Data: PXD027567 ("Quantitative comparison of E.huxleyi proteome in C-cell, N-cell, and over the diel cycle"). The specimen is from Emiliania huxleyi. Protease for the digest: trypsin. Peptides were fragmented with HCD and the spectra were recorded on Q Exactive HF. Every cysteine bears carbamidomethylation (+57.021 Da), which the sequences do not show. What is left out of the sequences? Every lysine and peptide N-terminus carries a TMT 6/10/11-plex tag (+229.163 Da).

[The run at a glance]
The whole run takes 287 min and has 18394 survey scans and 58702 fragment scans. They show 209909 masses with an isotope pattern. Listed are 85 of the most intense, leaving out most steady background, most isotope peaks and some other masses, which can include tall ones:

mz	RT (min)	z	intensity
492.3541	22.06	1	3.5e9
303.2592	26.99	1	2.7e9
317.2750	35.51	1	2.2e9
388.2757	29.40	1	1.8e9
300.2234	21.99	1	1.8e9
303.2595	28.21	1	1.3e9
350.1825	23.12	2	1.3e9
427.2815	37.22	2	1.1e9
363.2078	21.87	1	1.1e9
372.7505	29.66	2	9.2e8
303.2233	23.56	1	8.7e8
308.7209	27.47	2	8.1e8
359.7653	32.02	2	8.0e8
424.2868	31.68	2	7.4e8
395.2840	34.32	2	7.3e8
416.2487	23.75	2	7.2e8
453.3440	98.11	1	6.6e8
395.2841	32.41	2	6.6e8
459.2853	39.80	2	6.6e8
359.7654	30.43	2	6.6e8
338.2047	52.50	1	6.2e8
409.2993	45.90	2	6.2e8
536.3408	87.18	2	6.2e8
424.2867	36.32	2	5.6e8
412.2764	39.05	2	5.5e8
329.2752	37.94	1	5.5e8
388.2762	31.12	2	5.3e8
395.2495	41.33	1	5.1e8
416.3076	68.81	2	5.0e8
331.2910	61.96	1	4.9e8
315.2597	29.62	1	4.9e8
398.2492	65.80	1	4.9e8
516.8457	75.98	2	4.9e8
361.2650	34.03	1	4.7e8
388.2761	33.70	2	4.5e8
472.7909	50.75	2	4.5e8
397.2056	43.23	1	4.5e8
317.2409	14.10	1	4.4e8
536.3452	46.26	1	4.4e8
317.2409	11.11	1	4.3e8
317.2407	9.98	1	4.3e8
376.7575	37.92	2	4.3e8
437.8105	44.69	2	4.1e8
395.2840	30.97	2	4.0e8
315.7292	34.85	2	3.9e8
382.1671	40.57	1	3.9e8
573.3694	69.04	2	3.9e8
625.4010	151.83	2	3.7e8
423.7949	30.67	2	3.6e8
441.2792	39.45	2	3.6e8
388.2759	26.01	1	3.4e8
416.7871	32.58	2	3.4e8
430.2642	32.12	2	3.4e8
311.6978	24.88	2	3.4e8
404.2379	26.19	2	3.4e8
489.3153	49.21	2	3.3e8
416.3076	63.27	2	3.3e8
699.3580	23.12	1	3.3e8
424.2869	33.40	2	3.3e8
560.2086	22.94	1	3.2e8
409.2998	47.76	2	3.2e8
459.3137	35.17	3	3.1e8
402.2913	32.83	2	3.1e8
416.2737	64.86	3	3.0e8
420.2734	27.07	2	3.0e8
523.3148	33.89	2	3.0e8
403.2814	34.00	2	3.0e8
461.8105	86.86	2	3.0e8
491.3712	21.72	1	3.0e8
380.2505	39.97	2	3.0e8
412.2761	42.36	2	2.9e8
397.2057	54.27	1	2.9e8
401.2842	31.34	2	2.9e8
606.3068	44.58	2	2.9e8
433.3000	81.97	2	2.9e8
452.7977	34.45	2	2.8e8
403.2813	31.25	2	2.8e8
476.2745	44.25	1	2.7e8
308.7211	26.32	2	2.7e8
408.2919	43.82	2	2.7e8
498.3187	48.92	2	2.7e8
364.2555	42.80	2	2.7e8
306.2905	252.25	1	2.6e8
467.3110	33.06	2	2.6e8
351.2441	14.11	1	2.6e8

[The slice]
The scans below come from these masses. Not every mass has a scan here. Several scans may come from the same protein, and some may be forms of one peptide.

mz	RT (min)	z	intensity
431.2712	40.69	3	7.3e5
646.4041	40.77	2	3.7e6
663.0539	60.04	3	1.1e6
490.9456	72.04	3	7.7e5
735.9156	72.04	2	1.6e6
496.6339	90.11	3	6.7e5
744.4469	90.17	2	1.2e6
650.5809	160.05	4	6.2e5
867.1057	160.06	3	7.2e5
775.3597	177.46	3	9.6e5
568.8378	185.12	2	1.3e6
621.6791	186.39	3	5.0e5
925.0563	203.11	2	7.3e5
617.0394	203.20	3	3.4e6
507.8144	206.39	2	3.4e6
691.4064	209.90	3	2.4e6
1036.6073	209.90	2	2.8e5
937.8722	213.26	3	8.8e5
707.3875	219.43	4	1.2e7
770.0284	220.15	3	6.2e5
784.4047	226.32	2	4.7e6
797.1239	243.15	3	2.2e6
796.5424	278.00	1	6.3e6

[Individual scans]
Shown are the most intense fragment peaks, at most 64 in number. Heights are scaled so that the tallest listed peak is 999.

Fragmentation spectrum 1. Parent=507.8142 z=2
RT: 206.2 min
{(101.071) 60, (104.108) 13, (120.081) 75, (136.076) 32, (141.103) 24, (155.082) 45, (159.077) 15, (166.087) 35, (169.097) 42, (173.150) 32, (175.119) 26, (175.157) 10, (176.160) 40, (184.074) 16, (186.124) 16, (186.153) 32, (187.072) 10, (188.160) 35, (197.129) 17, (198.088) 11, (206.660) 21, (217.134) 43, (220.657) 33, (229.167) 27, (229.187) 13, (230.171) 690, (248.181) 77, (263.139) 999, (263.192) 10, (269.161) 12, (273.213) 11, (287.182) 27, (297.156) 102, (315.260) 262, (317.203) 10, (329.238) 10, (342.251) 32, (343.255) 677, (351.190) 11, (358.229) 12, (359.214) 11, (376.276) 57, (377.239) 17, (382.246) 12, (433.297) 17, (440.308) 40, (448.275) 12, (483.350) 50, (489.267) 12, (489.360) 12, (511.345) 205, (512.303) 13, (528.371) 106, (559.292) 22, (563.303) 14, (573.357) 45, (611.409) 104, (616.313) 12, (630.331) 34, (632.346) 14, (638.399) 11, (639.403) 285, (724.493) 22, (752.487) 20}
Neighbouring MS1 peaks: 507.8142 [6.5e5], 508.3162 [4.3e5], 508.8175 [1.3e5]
Likeliest peptide: LPAQIPF (very likely)
Identified fragments: 263.14: y2, 230.17: tag ion, 343.26: b1, 639.40: b4, 315.26: a1, 511.35: b3, 611.41: a4, 297.16: int. PAQ, 120.08: F immonium, 101.07: Q immonium, 483.35: a3, 169.10: int. PA, 440.31: b2, 166.09: y1, 141.10: int. PA-CO, 724.49: a5, 752.49: b5

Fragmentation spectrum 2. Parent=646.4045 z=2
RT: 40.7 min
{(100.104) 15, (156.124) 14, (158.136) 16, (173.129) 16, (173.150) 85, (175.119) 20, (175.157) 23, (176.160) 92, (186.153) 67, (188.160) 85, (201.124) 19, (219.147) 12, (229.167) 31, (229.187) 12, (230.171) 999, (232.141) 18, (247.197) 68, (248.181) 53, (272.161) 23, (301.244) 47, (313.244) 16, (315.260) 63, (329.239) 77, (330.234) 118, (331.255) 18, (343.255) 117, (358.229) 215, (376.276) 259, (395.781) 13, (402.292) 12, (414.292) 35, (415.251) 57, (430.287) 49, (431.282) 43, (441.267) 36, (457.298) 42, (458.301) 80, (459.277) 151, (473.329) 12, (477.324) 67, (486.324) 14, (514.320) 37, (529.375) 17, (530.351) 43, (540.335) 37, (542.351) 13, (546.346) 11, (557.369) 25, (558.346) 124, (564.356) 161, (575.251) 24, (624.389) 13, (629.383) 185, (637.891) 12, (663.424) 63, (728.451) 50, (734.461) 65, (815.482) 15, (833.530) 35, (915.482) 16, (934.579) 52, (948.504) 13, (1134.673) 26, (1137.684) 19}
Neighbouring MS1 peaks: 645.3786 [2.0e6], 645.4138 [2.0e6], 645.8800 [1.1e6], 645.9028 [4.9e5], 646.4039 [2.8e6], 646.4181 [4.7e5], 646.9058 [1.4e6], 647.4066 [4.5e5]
Likeliest peptide: QTVAVSTK (near certain)
Identified fragments: 230.17: tag ion, 376.28: y1, 358.23: b1, 629.38: b4, 564.36: y3, 459.28: b2, 558.35: b3, 330.23: a1, 477.32: y2, 734.46: y5, 663.42: y4, 934.58: y7, 728.45: b5, 431.28: a2, 530.35: a3, 540.34: b3-H2O, 441.27: b2-H2O, 833.53: y6, 272.16: int. TVA, 201.12: int. TV, 173.13: int. TV-CO, 815.48: b6, 637.89: prec-NH3++, 546.35: y3-H2O

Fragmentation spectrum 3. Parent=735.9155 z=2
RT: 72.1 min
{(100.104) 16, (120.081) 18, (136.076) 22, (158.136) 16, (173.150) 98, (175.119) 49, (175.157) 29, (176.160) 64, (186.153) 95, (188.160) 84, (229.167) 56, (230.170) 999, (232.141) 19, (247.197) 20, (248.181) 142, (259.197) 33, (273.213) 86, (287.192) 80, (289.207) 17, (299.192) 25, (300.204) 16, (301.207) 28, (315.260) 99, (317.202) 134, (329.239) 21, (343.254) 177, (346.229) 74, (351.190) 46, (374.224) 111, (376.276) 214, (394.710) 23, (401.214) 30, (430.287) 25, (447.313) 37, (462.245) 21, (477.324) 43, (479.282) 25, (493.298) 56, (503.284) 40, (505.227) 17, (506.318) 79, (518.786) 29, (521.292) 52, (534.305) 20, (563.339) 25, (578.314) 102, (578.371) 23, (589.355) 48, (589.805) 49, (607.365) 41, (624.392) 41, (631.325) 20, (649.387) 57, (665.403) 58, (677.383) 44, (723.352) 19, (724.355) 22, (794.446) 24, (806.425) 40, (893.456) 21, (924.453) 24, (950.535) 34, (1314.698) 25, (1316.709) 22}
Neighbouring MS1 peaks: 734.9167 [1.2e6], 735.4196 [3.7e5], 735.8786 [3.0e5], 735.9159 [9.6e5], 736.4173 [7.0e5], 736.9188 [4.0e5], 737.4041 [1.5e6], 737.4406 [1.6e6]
Likeliest peptide: GSFGVESTTK (near certain)
Identified fragments: 230.17: tag ion, 376.28: y1, 374.22: b2, 578.31: b4, 287.19: b1, 346.23: a2, 665.40: y4, 649.39: a5, 493.30: a3, 521.29: b3, 677.38: b5, 477.32: y2, 503.28: b3-H2O, 806.43: b6, 950.54: y7, 259.20: a1, 794.45: y5, 578.37: y3, 893.46: b7, 120.08: F immonium

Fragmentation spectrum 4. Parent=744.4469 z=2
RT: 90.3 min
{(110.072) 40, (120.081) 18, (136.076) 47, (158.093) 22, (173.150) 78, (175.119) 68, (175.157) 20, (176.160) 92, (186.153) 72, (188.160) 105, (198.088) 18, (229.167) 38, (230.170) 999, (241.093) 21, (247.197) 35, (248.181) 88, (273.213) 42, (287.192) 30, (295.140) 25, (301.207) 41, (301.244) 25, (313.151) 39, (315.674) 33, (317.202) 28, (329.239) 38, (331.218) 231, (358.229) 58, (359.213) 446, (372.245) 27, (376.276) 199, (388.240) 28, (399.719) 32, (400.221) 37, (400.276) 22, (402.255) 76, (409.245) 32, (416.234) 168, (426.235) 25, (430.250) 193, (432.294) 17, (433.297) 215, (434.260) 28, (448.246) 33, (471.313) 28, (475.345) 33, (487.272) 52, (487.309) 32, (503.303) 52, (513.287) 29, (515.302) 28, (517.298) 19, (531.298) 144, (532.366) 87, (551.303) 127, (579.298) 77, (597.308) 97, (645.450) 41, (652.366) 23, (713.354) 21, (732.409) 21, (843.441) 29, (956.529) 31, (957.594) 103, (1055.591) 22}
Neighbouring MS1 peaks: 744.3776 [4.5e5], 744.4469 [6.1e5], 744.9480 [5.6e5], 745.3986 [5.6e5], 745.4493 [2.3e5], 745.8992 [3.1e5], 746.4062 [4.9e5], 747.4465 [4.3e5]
Likeliest peptide: EATPSQLVGK (near certain)
Identified fragments: 230.17: tag ion, 359.21: b1, 331.22: a1, 433.30: y2, 376.28: y1, 430.25: b2, 531.30: b3, 957.59: y7, 532.37: y3, 402.26: a2, 503.30: a3, 645.45: y4, 313.15: int. PSQ, 956.53: b7, 843.44: b6, 513.29: b3-H2O, 426.24: int. PSQL, 295.14: int. PSQ-H2O, 1055.59: b8

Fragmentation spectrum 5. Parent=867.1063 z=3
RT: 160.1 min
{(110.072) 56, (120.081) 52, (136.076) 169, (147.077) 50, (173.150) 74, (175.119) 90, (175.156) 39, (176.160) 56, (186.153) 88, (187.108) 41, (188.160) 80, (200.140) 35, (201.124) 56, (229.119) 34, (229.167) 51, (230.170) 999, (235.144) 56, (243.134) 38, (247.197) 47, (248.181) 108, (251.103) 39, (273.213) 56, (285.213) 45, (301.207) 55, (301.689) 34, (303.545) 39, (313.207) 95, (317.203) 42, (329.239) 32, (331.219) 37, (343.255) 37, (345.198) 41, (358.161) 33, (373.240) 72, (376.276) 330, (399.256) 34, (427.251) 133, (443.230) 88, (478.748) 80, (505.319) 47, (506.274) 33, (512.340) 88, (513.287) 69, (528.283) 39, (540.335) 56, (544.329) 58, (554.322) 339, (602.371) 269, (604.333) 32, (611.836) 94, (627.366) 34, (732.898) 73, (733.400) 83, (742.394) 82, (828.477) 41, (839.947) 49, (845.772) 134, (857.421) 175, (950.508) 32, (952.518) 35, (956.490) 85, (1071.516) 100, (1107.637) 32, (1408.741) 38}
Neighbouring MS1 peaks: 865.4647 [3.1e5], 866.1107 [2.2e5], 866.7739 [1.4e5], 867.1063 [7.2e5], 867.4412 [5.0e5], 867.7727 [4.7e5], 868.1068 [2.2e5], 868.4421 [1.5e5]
Likeliest peptide: M(+15.99)NLSDDVDLEDYVSRPEK (very likely)
Identified fragments: 230.17: tag ion, 554.32: y7++, 376.28: y1, 602.37: y3, 857.42: b6-CH4SO, 136.08: Y immonium, 845.77: prec-CH4SO+++, 427.25: b2-CH4SO, 1071.52: b8-CH4SO, 611.84: y8++, 956.49: b7-CH4SO, 733.40: y10++ isotope, 742.39: b5-CH4SO, 732.90: y10++, 540.34: b3-CH4SO, 839.95: y12++, 505.32: y2, 828.48: y5-NH3, 627.37: b4-CH4SO, 301.69: y3++, 358.16: int. DLE, 506.27: int. YVSR, 1107.64: y7, 604.33: b3

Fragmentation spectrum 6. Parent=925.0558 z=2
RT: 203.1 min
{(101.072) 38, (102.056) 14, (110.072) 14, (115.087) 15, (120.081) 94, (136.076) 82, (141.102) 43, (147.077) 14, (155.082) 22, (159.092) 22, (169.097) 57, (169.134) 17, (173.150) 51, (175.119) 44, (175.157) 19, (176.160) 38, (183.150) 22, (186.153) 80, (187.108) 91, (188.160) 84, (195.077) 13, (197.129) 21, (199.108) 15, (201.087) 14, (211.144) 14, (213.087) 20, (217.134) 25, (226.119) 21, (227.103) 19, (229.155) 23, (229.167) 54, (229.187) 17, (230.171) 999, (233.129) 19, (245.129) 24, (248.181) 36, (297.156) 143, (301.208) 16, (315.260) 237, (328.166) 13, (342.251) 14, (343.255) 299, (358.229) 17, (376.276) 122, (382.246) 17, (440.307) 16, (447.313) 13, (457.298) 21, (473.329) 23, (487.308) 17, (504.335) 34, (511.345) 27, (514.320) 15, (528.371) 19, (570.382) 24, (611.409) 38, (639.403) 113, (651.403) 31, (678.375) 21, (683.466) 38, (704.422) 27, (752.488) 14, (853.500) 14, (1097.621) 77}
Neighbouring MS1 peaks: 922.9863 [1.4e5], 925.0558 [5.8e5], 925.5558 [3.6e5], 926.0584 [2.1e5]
Relative to scan 1, the neutral mass is about 834.48 Da heavier. The peaks in common include scan 1's b1, b2, b3, b4 and b5. Shifted by that mass: that scan's y2 to 1097.62 (y7 here).
Likeliest peptide: LPAQIPFTTFQK (near certain)
Identified fragments: 230.17: tag ion, 343.26: b1, 315.26: a1, 297.16: int. PAQ, 376.28: y1, 639.40: b4, 120.08: F immonium, 1097.62: y7, 101.07: Q immonium, 611.41: a4, 504.34: y2, 651.40: y3, 511.35: b3, 487.31: y2-NH3, 440.31: b2, 853.50: y5, 752.49: b5

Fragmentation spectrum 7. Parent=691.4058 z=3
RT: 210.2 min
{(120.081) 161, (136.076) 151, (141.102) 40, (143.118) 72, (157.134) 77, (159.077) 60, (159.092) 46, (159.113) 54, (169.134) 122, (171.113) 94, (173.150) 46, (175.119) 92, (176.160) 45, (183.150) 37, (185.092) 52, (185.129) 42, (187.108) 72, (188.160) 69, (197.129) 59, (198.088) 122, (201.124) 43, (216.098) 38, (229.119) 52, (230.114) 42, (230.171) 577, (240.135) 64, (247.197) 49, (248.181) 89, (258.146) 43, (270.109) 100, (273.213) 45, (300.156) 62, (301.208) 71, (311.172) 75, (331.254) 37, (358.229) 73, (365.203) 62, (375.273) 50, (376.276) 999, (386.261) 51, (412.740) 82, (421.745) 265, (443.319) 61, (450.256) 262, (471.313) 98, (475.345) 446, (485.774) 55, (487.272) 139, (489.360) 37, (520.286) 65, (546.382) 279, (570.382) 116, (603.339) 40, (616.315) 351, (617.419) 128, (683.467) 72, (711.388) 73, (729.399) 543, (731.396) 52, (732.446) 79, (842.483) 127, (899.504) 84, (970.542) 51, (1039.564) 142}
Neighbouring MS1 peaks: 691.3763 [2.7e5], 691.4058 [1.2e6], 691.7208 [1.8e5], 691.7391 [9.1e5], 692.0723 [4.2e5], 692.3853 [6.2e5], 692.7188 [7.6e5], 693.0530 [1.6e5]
Likeliest peptide: AADEILGASVALDAAVK (near certain)
Identified fragments: 376.28: y1, 230.17: tag ion, 729.40: b5, 475.35: y2, 616.32: b4, 546.38: y3, 1039.56: b9-H2O, 487.27: b3, 617.42: y4, 842.48: b6, 198.09: int. GAS-H2O, 171.11: int. LG, 899.50: b7, 732.45: y5, 157.13: int. AL-CO, 711.39: b5-H2O, 143.12: int. LG-CO, 187.11: int. SV, 301.21: b1, 240.14: int. ASV-H2O, 300.16: int. ALD, 159.08: int. AS, 159.11: int. SV-CO, 229.12: int. LD, 970.54: b8, 273.21: a1, 201.12: int. LD-CO, 258.15: int. ASV, 185.13: int. AL, 216.10: int. GAS

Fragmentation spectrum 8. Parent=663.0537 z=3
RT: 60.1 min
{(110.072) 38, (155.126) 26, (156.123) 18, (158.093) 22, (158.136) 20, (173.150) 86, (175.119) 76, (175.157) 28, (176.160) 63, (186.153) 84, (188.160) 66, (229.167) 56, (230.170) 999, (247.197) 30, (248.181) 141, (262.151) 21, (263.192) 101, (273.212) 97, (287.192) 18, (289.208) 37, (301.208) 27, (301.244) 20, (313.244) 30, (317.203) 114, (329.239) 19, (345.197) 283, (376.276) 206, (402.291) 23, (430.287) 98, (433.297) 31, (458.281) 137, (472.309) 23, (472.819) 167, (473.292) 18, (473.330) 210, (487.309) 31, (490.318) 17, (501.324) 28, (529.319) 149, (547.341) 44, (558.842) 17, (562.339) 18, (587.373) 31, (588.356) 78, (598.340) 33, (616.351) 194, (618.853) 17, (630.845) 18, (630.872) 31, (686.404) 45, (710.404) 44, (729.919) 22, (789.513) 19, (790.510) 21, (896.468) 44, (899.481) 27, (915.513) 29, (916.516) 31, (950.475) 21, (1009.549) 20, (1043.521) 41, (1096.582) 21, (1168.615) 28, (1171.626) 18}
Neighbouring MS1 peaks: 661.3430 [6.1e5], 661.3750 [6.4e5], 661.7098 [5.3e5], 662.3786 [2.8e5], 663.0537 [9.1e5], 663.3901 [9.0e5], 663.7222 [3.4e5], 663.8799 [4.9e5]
Likeliest peptide: DLASPGTGDKNPK (near certain)
Identified fragments: 230.17: tag ion, 345.20: b1, 473.33: y2, 376.28: y1, 616.35: b4, 472.82: y4++, 529.32: b3, 458.28: b2, 317.20: a1, 430.29: a2, 588.36: a4, 686.40: y9++, 1043.52: b9, 598.34: b4-H2O, 587.37: y3, 501.32: a3, 729.92: y10++, 558.84: y6++

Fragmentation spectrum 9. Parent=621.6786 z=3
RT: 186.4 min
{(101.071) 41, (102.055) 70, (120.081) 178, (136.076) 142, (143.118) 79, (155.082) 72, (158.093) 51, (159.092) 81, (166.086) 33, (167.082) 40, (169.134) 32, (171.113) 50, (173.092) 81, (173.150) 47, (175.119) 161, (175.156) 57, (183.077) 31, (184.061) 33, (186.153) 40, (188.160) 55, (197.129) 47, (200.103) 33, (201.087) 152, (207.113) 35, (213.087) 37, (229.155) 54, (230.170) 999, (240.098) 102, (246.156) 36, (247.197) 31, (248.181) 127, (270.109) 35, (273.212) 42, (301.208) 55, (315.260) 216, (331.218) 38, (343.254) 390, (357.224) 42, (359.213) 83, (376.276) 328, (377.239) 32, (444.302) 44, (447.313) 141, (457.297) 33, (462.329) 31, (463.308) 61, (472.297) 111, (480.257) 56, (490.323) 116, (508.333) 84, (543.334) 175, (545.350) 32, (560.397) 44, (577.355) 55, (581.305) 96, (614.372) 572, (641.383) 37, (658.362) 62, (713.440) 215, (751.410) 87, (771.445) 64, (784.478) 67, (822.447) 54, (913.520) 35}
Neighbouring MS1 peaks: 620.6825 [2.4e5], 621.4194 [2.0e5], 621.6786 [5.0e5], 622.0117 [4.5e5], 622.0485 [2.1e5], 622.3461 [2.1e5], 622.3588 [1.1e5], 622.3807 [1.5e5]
Likeliest peptide: ELAAVAEQAGITSFAR (near certain)
Identified fragments: 230.17: tag ion, 614.37: b4, 713.44: b5, 120.08: F immonium, 543.33: b3, 175.12: y1, 472.30: b2, 581.31: y5, 751.41: y7, 359.21: b1, 102.06: E immonium, 784.48: b6, 480.26: y4, 822.45: y8, 158.09: y1-NH3, 444.30: a2, 101.07: Q immonium, 331.22: a1, 246.16: y2, 913.52: b7

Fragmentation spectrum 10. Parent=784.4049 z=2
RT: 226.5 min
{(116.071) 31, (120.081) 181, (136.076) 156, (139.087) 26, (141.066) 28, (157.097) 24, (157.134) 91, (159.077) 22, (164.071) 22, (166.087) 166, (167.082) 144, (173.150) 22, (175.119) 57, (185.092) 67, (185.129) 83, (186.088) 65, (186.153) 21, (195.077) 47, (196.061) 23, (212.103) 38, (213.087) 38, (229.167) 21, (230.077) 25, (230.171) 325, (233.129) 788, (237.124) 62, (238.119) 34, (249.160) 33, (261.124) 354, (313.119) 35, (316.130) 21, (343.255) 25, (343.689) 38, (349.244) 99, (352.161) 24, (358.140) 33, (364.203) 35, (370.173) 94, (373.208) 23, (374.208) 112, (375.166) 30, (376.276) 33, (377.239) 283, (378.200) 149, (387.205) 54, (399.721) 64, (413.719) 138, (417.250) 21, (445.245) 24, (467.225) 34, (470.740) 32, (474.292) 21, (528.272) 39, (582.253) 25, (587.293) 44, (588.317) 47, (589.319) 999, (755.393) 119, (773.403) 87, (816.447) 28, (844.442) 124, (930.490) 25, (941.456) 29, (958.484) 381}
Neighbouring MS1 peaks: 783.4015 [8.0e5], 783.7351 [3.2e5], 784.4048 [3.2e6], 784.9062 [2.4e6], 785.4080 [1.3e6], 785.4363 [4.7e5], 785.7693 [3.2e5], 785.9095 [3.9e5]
Likeliest peptide: no confident match

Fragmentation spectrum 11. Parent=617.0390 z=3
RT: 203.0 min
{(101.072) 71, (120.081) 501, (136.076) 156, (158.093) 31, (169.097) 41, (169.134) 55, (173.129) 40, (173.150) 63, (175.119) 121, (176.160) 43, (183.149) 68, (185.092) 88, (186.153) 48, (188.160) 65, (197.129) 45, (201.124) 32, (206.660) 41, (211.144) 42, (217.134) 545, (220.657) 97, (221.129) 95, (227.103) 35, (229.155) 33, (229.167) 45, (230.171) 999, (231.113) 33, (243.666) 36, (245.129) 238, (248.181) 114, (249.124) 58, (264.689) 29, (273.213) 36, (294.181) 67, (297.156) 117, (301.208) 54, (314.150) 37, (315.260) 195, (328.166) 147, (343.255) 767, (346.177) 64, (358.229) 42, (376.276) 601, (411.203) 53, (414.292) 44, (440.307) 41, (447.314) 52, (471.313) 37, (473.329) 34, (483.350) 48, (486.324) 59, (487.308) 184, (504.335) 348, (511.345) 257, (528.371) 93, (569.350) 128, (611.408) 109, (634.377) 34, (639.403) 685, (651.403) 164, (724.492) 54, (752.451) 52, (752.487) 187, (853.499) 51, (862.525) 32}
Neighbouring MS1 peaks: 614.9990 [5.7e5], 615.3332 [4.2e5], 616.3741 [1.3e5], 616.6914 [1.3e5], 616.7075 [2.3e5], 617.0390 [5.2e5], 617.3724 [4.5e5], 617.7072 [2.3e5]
The same neutral mass as scan 6, in a different charge state and at about the same time. Recurring here: that scan's b2, b3, b4, b5, y1, y2, y3 and y5.
Likeliest peptide: LPAQIPFTTFQK (near certain)
Identified fragments: 230.17: tag ion, 343.26: b1, 639.40: b4, 376.28: y1, 217.13: int. PF-CO, 120.08: F immonium, 504.34: y2, 511.35: b3, 245.13: int. PF, 315.26: a1, 752.49: b5, 487.31: y2-NH3, 651.40: y3, 328.17: int. PFT-H2O, 297.16: int. PAQ, 611.41: a4, 221.13: int. FT-CO, 101.07: Q immonium, 183.15: int. IP-CO, 346.18: int. PFT, 486.32: y2-H2O, 249.12: int. FT, 724.49: a5, 752.45: y4, 853.50: y5, 483.35: a3, 211.14: int. IP, 169.10: int. PA, 440.31: b2, 634.38: y3-NH3, 231.11: int. FT-H2O

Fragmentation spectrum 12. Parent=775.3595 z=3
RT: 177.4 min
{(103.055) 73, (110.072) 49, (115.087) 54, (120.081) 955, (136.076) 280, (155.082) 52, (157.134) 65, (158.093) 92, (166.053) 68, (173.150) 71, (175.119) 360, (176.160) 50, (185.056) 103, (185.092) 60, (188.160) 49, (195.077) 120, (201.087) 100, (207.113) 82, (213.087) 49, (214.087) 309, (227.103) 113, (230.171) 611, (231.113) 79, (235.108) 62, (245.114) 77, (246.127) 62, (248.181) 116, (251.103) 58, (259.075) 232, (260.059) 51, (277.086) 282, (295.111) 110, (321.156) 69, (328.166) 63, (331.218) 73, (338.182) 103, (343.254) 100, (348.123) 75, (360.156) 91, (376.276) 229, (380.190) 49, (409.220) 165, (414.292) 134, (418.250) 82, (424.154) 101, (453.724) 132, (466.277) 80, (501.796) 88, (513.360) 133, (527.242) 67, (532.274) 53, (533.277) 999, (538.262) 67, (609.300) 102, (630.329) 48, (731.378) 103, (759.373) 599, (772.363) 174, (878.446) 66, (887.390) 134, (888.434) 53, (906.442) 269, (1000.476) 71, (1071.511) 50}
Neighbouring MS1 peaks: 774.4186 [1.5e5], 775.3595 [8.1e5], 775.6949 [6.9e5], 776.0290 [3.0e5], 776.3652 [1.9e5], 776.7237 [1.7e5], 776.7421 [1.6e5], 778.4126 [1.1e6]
Likeliest peptide: TSDPEFM(+15.99)EAAIDYAEAYR (near certain)
Identified fragments: 533.28: b3, 120.08: F immonium, 230.17: tag ion, 759.37: b5, 175.12: y1, 277.09: int. M(+15.99)E, 136.08: Y immonium, 906.44: b6, 259.08: int. M(+15.99)E-H2O, 772.36: y6, 409.22: y3, 887.39: y7, 227.10: int. PE, 295.11: int. FM(+15.99), 731.38: a5, 338.18: y2, 609.30: y5, 424.15: int. EFM(+15.99), 201.09: int. EA, 158.09: y1-NH3, 207.11: int. YA-CO, 418.25: b2, 348.12: int. M(+15.99)EA, 331.22: b1, 1000.48: y8, 321.16: y2-NH3, 538.26: y4, 878.45: a6, 235.11: int. YA, 185.09: int. DP-CO, 888.43: b6-H2O, 1071.51: y9, 213.09: int. DP, 630.33: b4

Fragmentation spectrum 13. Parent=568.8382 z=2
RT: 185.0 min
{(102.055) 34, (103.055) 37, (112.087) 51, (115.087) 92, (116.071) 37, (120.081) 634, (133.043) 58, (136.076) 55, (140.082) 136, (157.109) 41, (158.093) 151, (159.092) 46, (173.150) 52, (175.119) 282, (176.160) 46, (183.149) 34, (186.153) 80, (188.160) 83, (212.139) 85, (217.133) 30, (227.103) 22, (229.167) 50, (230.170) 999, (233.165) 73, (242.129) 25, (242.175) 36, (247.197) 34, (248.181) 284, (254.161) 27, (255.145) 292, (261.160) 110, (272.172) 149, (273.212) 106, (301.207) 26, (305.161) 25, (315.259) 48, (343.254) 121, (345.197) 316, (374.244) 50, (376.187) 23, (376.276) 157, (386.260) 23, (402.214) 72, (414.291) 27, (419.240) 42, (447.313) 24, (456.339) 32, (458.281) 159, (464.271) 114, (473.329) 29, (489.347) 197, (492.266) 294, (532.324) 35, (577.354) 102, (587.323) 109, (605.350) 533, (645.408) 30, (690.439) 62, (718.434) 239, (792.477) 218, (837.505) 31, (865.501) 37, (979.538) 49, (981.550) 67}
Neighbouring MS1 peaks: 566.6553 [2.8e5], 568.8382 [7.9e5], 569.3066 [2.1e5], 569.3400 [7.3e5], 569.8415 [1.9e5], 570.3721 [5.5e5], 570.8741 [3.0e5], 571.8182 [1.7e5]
Likeliest peptide: DFLLFPR (near certain)
Identified fragments: 230.17: tag ion, 120.08: F immonium, 605.35: b3, 345.20: b1, 492.27: b2, 255.15: y2-NH3, 175.12: y1, 718.43: b4, 792.48: y6, 158.09: y1-NH3, 272.17: y2, 464.27: a2, 261.16: int. FL, 577.35: a3, 233.17: int. FL-CO, 402.21: y3-NH3, 690.44: a4, 112.09: R-NH3 immonium, 374.24: int. FLL, 419.24: y3, 157.11: y1-H2O, 865.50: b5, 532.32: y4, 837.51: a5, 645.41: y5, 254.16: y2-H2O

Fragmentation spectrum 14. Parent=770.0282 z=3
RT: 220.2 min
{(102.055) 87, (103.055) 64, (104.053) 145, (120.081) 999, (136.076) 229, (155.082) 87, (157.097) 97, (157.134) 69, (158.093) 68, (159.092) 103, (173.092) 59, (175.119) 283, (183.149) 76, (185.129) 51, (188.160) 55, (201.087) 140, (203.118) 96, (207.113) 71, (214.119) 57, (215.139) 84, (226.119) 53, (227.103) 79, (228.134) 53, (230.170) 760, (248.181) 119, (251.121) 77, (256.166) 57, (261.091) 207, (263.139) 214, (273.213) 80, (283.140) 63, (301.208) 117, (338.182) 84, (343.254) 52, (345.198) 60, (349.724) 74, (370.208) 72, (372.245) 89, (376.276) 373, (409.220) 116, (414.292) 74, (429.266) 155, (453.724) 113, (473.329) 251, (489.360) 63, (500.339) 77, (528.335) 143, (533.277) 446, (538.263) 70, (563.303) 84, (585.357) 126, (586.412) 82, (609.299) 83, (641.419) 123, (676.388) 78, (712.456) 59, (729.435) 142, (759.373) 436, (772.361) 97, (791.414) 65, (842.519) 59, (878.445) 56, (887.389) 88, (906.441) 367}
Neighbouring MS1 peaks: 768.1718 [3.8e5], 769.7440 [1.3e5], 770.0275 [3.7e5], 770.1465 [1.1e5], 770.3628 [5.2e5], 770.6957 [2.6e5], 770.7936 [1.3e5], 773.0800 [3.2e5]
Compared with scan 12, the neutral mass is about 15.99 Da lighter. Shared peaks include that scan's b6, y1, y2, y3, y4, y5, y6 and y7.
Likeliest peptide: TSDPEFMEAAIDYAEAYR (near certain)
Identified fragments: 120.08: F immonium, 230.17: tag ion, 533.28: b3, 759.37: b5, 906.44: b6, 175.12: y1, 136.08: Y immonium, 104.05: M immonium, 409.22: y3, 772.36: y6, 887.39: y7, 102.06: E immonium, 338.18: y2, 609.30: y5, 538.26: y4, 158.09: y1-NH3, 256.17: int. AAI, 878.45: a6

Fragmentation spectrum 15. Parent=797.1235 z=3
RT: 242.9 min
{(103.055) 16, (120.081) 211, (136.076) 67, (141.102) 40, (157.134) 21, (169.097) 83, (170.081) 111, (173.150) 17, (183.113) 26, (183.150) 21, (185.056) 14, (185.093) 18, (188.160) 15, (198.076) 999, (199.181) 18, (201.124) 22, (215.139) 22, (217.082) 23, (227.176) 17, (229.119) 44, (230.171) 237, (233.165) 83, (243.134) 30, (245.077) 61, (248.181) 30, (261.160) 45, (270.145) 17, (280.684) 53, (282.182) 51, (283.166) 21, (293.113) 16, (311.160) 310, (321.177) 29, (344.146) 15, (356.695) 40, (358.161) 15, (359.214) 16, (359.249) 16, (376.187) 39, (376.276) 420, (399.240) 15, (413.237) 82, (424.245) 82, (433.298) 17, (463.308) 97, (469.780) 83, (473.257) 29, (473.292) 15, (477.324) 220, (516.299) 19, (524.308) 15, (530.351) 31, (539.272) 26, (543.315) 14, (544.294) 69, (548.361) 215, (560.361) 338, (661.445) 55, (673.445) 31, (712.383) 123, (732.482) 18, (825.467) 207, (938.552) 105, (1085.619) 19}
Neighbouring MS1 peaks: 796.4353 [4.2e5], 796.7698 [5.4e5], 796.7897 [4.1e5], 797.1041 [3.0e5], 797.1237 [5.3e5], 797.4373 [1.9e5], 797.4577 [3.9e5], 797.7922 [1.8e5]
Likeliest peptide: ENAPAIIFIDEVDAIATK picked at isotope +1 (near certain)
Identified fragments: 376.28: y1, 230.17: tag ion, 477.32: y2, 548.36: y3, 120.08: F immonium, 825.47: b6, 712.38: b5, 938.55: b7, 544.29: b3, 661.45: y4, 282.18: int. PAI, 376.19: int. FID, 530.35: y3-H2O, 473.26: b2, 1085.62: b8, 516.30: a3, 732.48: y5, 359.21: b1, 359.25: y1-NH3, 358.16: int. IDE, 344.15: int. DEV

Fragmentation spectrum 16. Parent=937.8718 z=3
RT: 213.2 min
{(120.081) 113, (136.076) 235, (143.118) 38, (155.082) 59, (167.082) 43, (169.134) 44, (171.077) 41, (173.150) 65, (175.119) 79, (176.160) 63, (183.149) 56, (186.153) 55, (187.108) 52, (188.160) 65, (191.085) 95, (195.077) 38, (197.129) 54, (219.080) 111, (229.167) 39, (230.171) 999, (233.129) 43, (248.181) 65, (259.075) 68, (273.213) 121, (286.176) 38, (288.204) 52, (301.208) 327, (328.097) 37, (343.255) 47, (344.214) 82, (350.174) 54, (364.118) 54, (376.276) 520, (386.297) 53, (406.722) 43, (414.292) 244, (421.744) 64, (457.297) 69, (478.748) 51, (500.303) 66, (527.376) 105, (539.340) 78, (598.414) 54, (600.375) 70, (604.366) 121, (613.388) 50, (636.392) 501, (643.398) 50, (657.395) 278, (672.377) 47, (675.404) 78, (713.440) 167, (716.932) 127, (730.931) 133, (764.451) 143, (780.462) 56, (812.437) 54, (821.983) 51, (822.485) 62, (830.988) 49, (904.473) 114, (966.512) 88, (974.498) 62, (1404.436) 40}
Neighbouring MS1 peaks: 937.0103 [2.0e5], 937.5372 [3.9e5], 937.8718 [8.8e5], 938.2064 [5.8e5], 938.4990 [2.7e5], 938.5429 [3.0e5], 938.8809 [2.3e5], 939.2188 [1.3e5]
Likeliest peptide: ALLADKENFVTALSDGAPYK picked at isotope +1 (near certain)
Identified fragments: 230.17: tag ion, 376.28: y1, 636.39: y3, 301.21: b1, 657.40: b8++, 414.29: b2, 136.08: Y immonium, 713.44: b5, 764.45: y5, 730.93: b9++, 273.21: a1, 120.08: F immonium, 527.38: b3, 966.51: y7, 539.34: y2, 600.38: b7++, 822.49: b11-H2O++ isotope, 780.46: b10++, 598.41: b4, 386.30: a2, 821.98: b11-H2O++, 830.99: b11++, 286.18: int. TAL

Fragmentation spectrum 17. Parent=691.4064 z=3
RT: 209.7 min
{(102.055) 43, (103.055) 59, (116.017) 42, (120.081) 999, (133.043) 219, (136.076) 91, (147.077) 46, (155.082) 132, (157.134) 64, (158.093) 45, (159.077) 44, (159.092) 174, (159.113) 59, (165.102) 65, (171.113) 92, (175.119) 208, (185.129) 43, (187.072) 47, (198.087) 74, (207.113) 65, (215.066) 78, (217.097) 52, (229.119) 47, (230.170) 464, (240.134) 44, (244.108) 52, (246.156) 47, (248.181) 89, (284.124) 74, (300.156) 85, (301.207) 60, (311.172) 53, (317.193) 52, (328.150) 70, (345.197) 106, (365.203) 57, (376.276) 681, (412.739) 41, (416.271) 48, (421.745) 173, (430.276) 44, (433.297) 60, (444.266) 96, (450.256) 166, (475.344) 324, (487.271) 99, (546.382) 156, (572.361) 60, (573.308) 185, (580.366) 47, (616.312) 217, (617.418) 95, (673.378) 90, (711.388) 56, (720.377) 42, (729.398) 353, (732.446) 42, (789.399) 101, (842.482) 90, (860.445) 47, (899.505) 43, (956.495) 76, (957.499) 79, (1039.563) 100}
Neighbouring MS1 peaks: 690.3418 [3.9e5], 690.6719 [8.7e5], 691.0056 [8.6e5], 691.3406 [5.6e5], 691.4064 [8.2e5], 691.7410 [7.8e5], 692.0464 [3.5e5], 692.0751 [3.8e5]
The same precursor as scan 7. Shared peaks include that scan's b5, b6, b7, y1, y2, y3, y4 and y5.
Likeliest peptide: AADEILGASVALDAAVK (near certain)
Identified fragments: 376.28: y1, 230.17: tag ion, 729.40: b5, 475.34: y2, 616.31: b4, 546.38: y3, 1039.56: b9-H2O, 487.27: b3, 617.42: y4, 842.48: b6, 300.16: int. ALD, 301.21: b1, 711.39: b5-H2O, 102.06: E immonium, 899.51: b7, 732.45: y5

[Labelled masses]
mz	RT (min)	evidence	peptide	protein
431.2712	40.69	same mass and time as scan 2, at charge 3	QTVAVSTK	Uncharacterized protein (A0A7S3W7W5)
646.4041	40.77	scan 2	QTVAVSTK	Uncharacterized protein (A0A7S3W7W5)
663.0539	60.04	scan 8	DLASPGTGDKNPK	Endonuclease/exonuclease/phosphatase domain-containing protein (R1D3N5)
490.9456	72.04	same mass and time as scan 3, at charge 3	GSFGVESTTK	Endonuclease/exonuclease/phosphatase domain-containing protein (R1D3N5)
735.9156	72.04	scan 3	GSFGVESTTK	Endonuclease/exonuclease/phosphatase domain-containing protein (R1D3N5)
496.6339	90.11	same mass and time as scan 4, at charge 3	EATPSQLVGK	Endonuclease/exonuclease/phosphatase domain-containing protein (R1D3N5)
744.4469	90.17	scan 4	EATPSQLVGK	Endonuclease/exonuclease/phosphatase domain-containing protein (R1D3N5)
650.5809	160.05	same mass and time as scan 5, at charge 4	M(+15.99)NLSDDVDLEDYVSRPEK	Uncharacterized protein (A0A7S3T0S6)
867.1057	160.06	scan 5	M(+15.99)NLSDDVDLEDYVSRPEK	Uncharacterized protein (A0A7S3T0S6)
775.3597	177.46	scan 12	TSDPEFM(+15.99)EAAIDYAEAYR	Uncharacterized protein (A0A7S3W7W5)
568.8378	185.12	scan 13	DFLLFPR	Endonuclease/exonuclease/phosphatase domain-containing protein (R1D3N5)
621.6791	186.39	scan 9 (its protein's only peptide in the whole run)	ELAAVAEQAGITSFAR	Ferrochelatase (A0A7S3T4F2) (rests on one peptide)
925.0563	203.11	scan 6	LPAQIPFTTFQK	Uncharacterized protein (A0A7S3W7W5)
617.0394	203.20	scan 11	LPAQIPFTTFQK	Uncharacterized protein (A0A7S3W7W5)
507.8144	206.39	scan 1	LPAQIPF	Uncharacterized protein (A0A7S3W7W5)
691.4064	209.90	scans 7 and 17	AADEILGASVALDAAVK	Uncharacterized protein (A0A7S3W7W5)
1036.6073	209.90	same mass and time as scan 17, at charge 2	AADEILGASVALDAAVK	Uncharacterized protein (A0A7S3W7W5)
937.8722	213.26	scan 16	ALLADKENFVTALSDGAPYK picked at isotope +1	Uncharacterized protein (A0A7S3W7W5)
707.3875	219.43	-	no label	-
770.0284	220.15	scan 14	TSDPEFMEAAIDYAEAYR	Uncharacterized protein (A0A7S3W7W5)
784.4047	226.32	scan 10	no label	-
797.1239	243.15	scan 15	ENAPAIIFIDEVDAIATK picked at isotope +1	Uncharacterized protein (A0A7S3T0S6)
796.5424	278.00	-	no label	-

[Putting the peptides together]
- Scans 1, 2, 6, 7, 11, 12, 14, 16 and 17: 6 peptides of Uncharacterized protein (EHUX00137_LOCUS12997, A0A7S3W7W5). These scans cover residues 85-116, 120-137, 151-158 and 189-205 of its 211 residues.
- Scans 3, 4, 8 and 13: 4 peptides of Endonuclease/exonuclease/phosphatase domain-containing protein (EMIHUDRAFT_461998, R1D3N5). These scans cover residues 192-201 and 517-546 of its 600 residues.
- Scans 5 and 15: 2 peptides of Uncharacterized protein (EHUX00137_LOCUS29553, A0A7S3T0S6). These scans cover residues 2-19 and 98-115 of its 164 residues.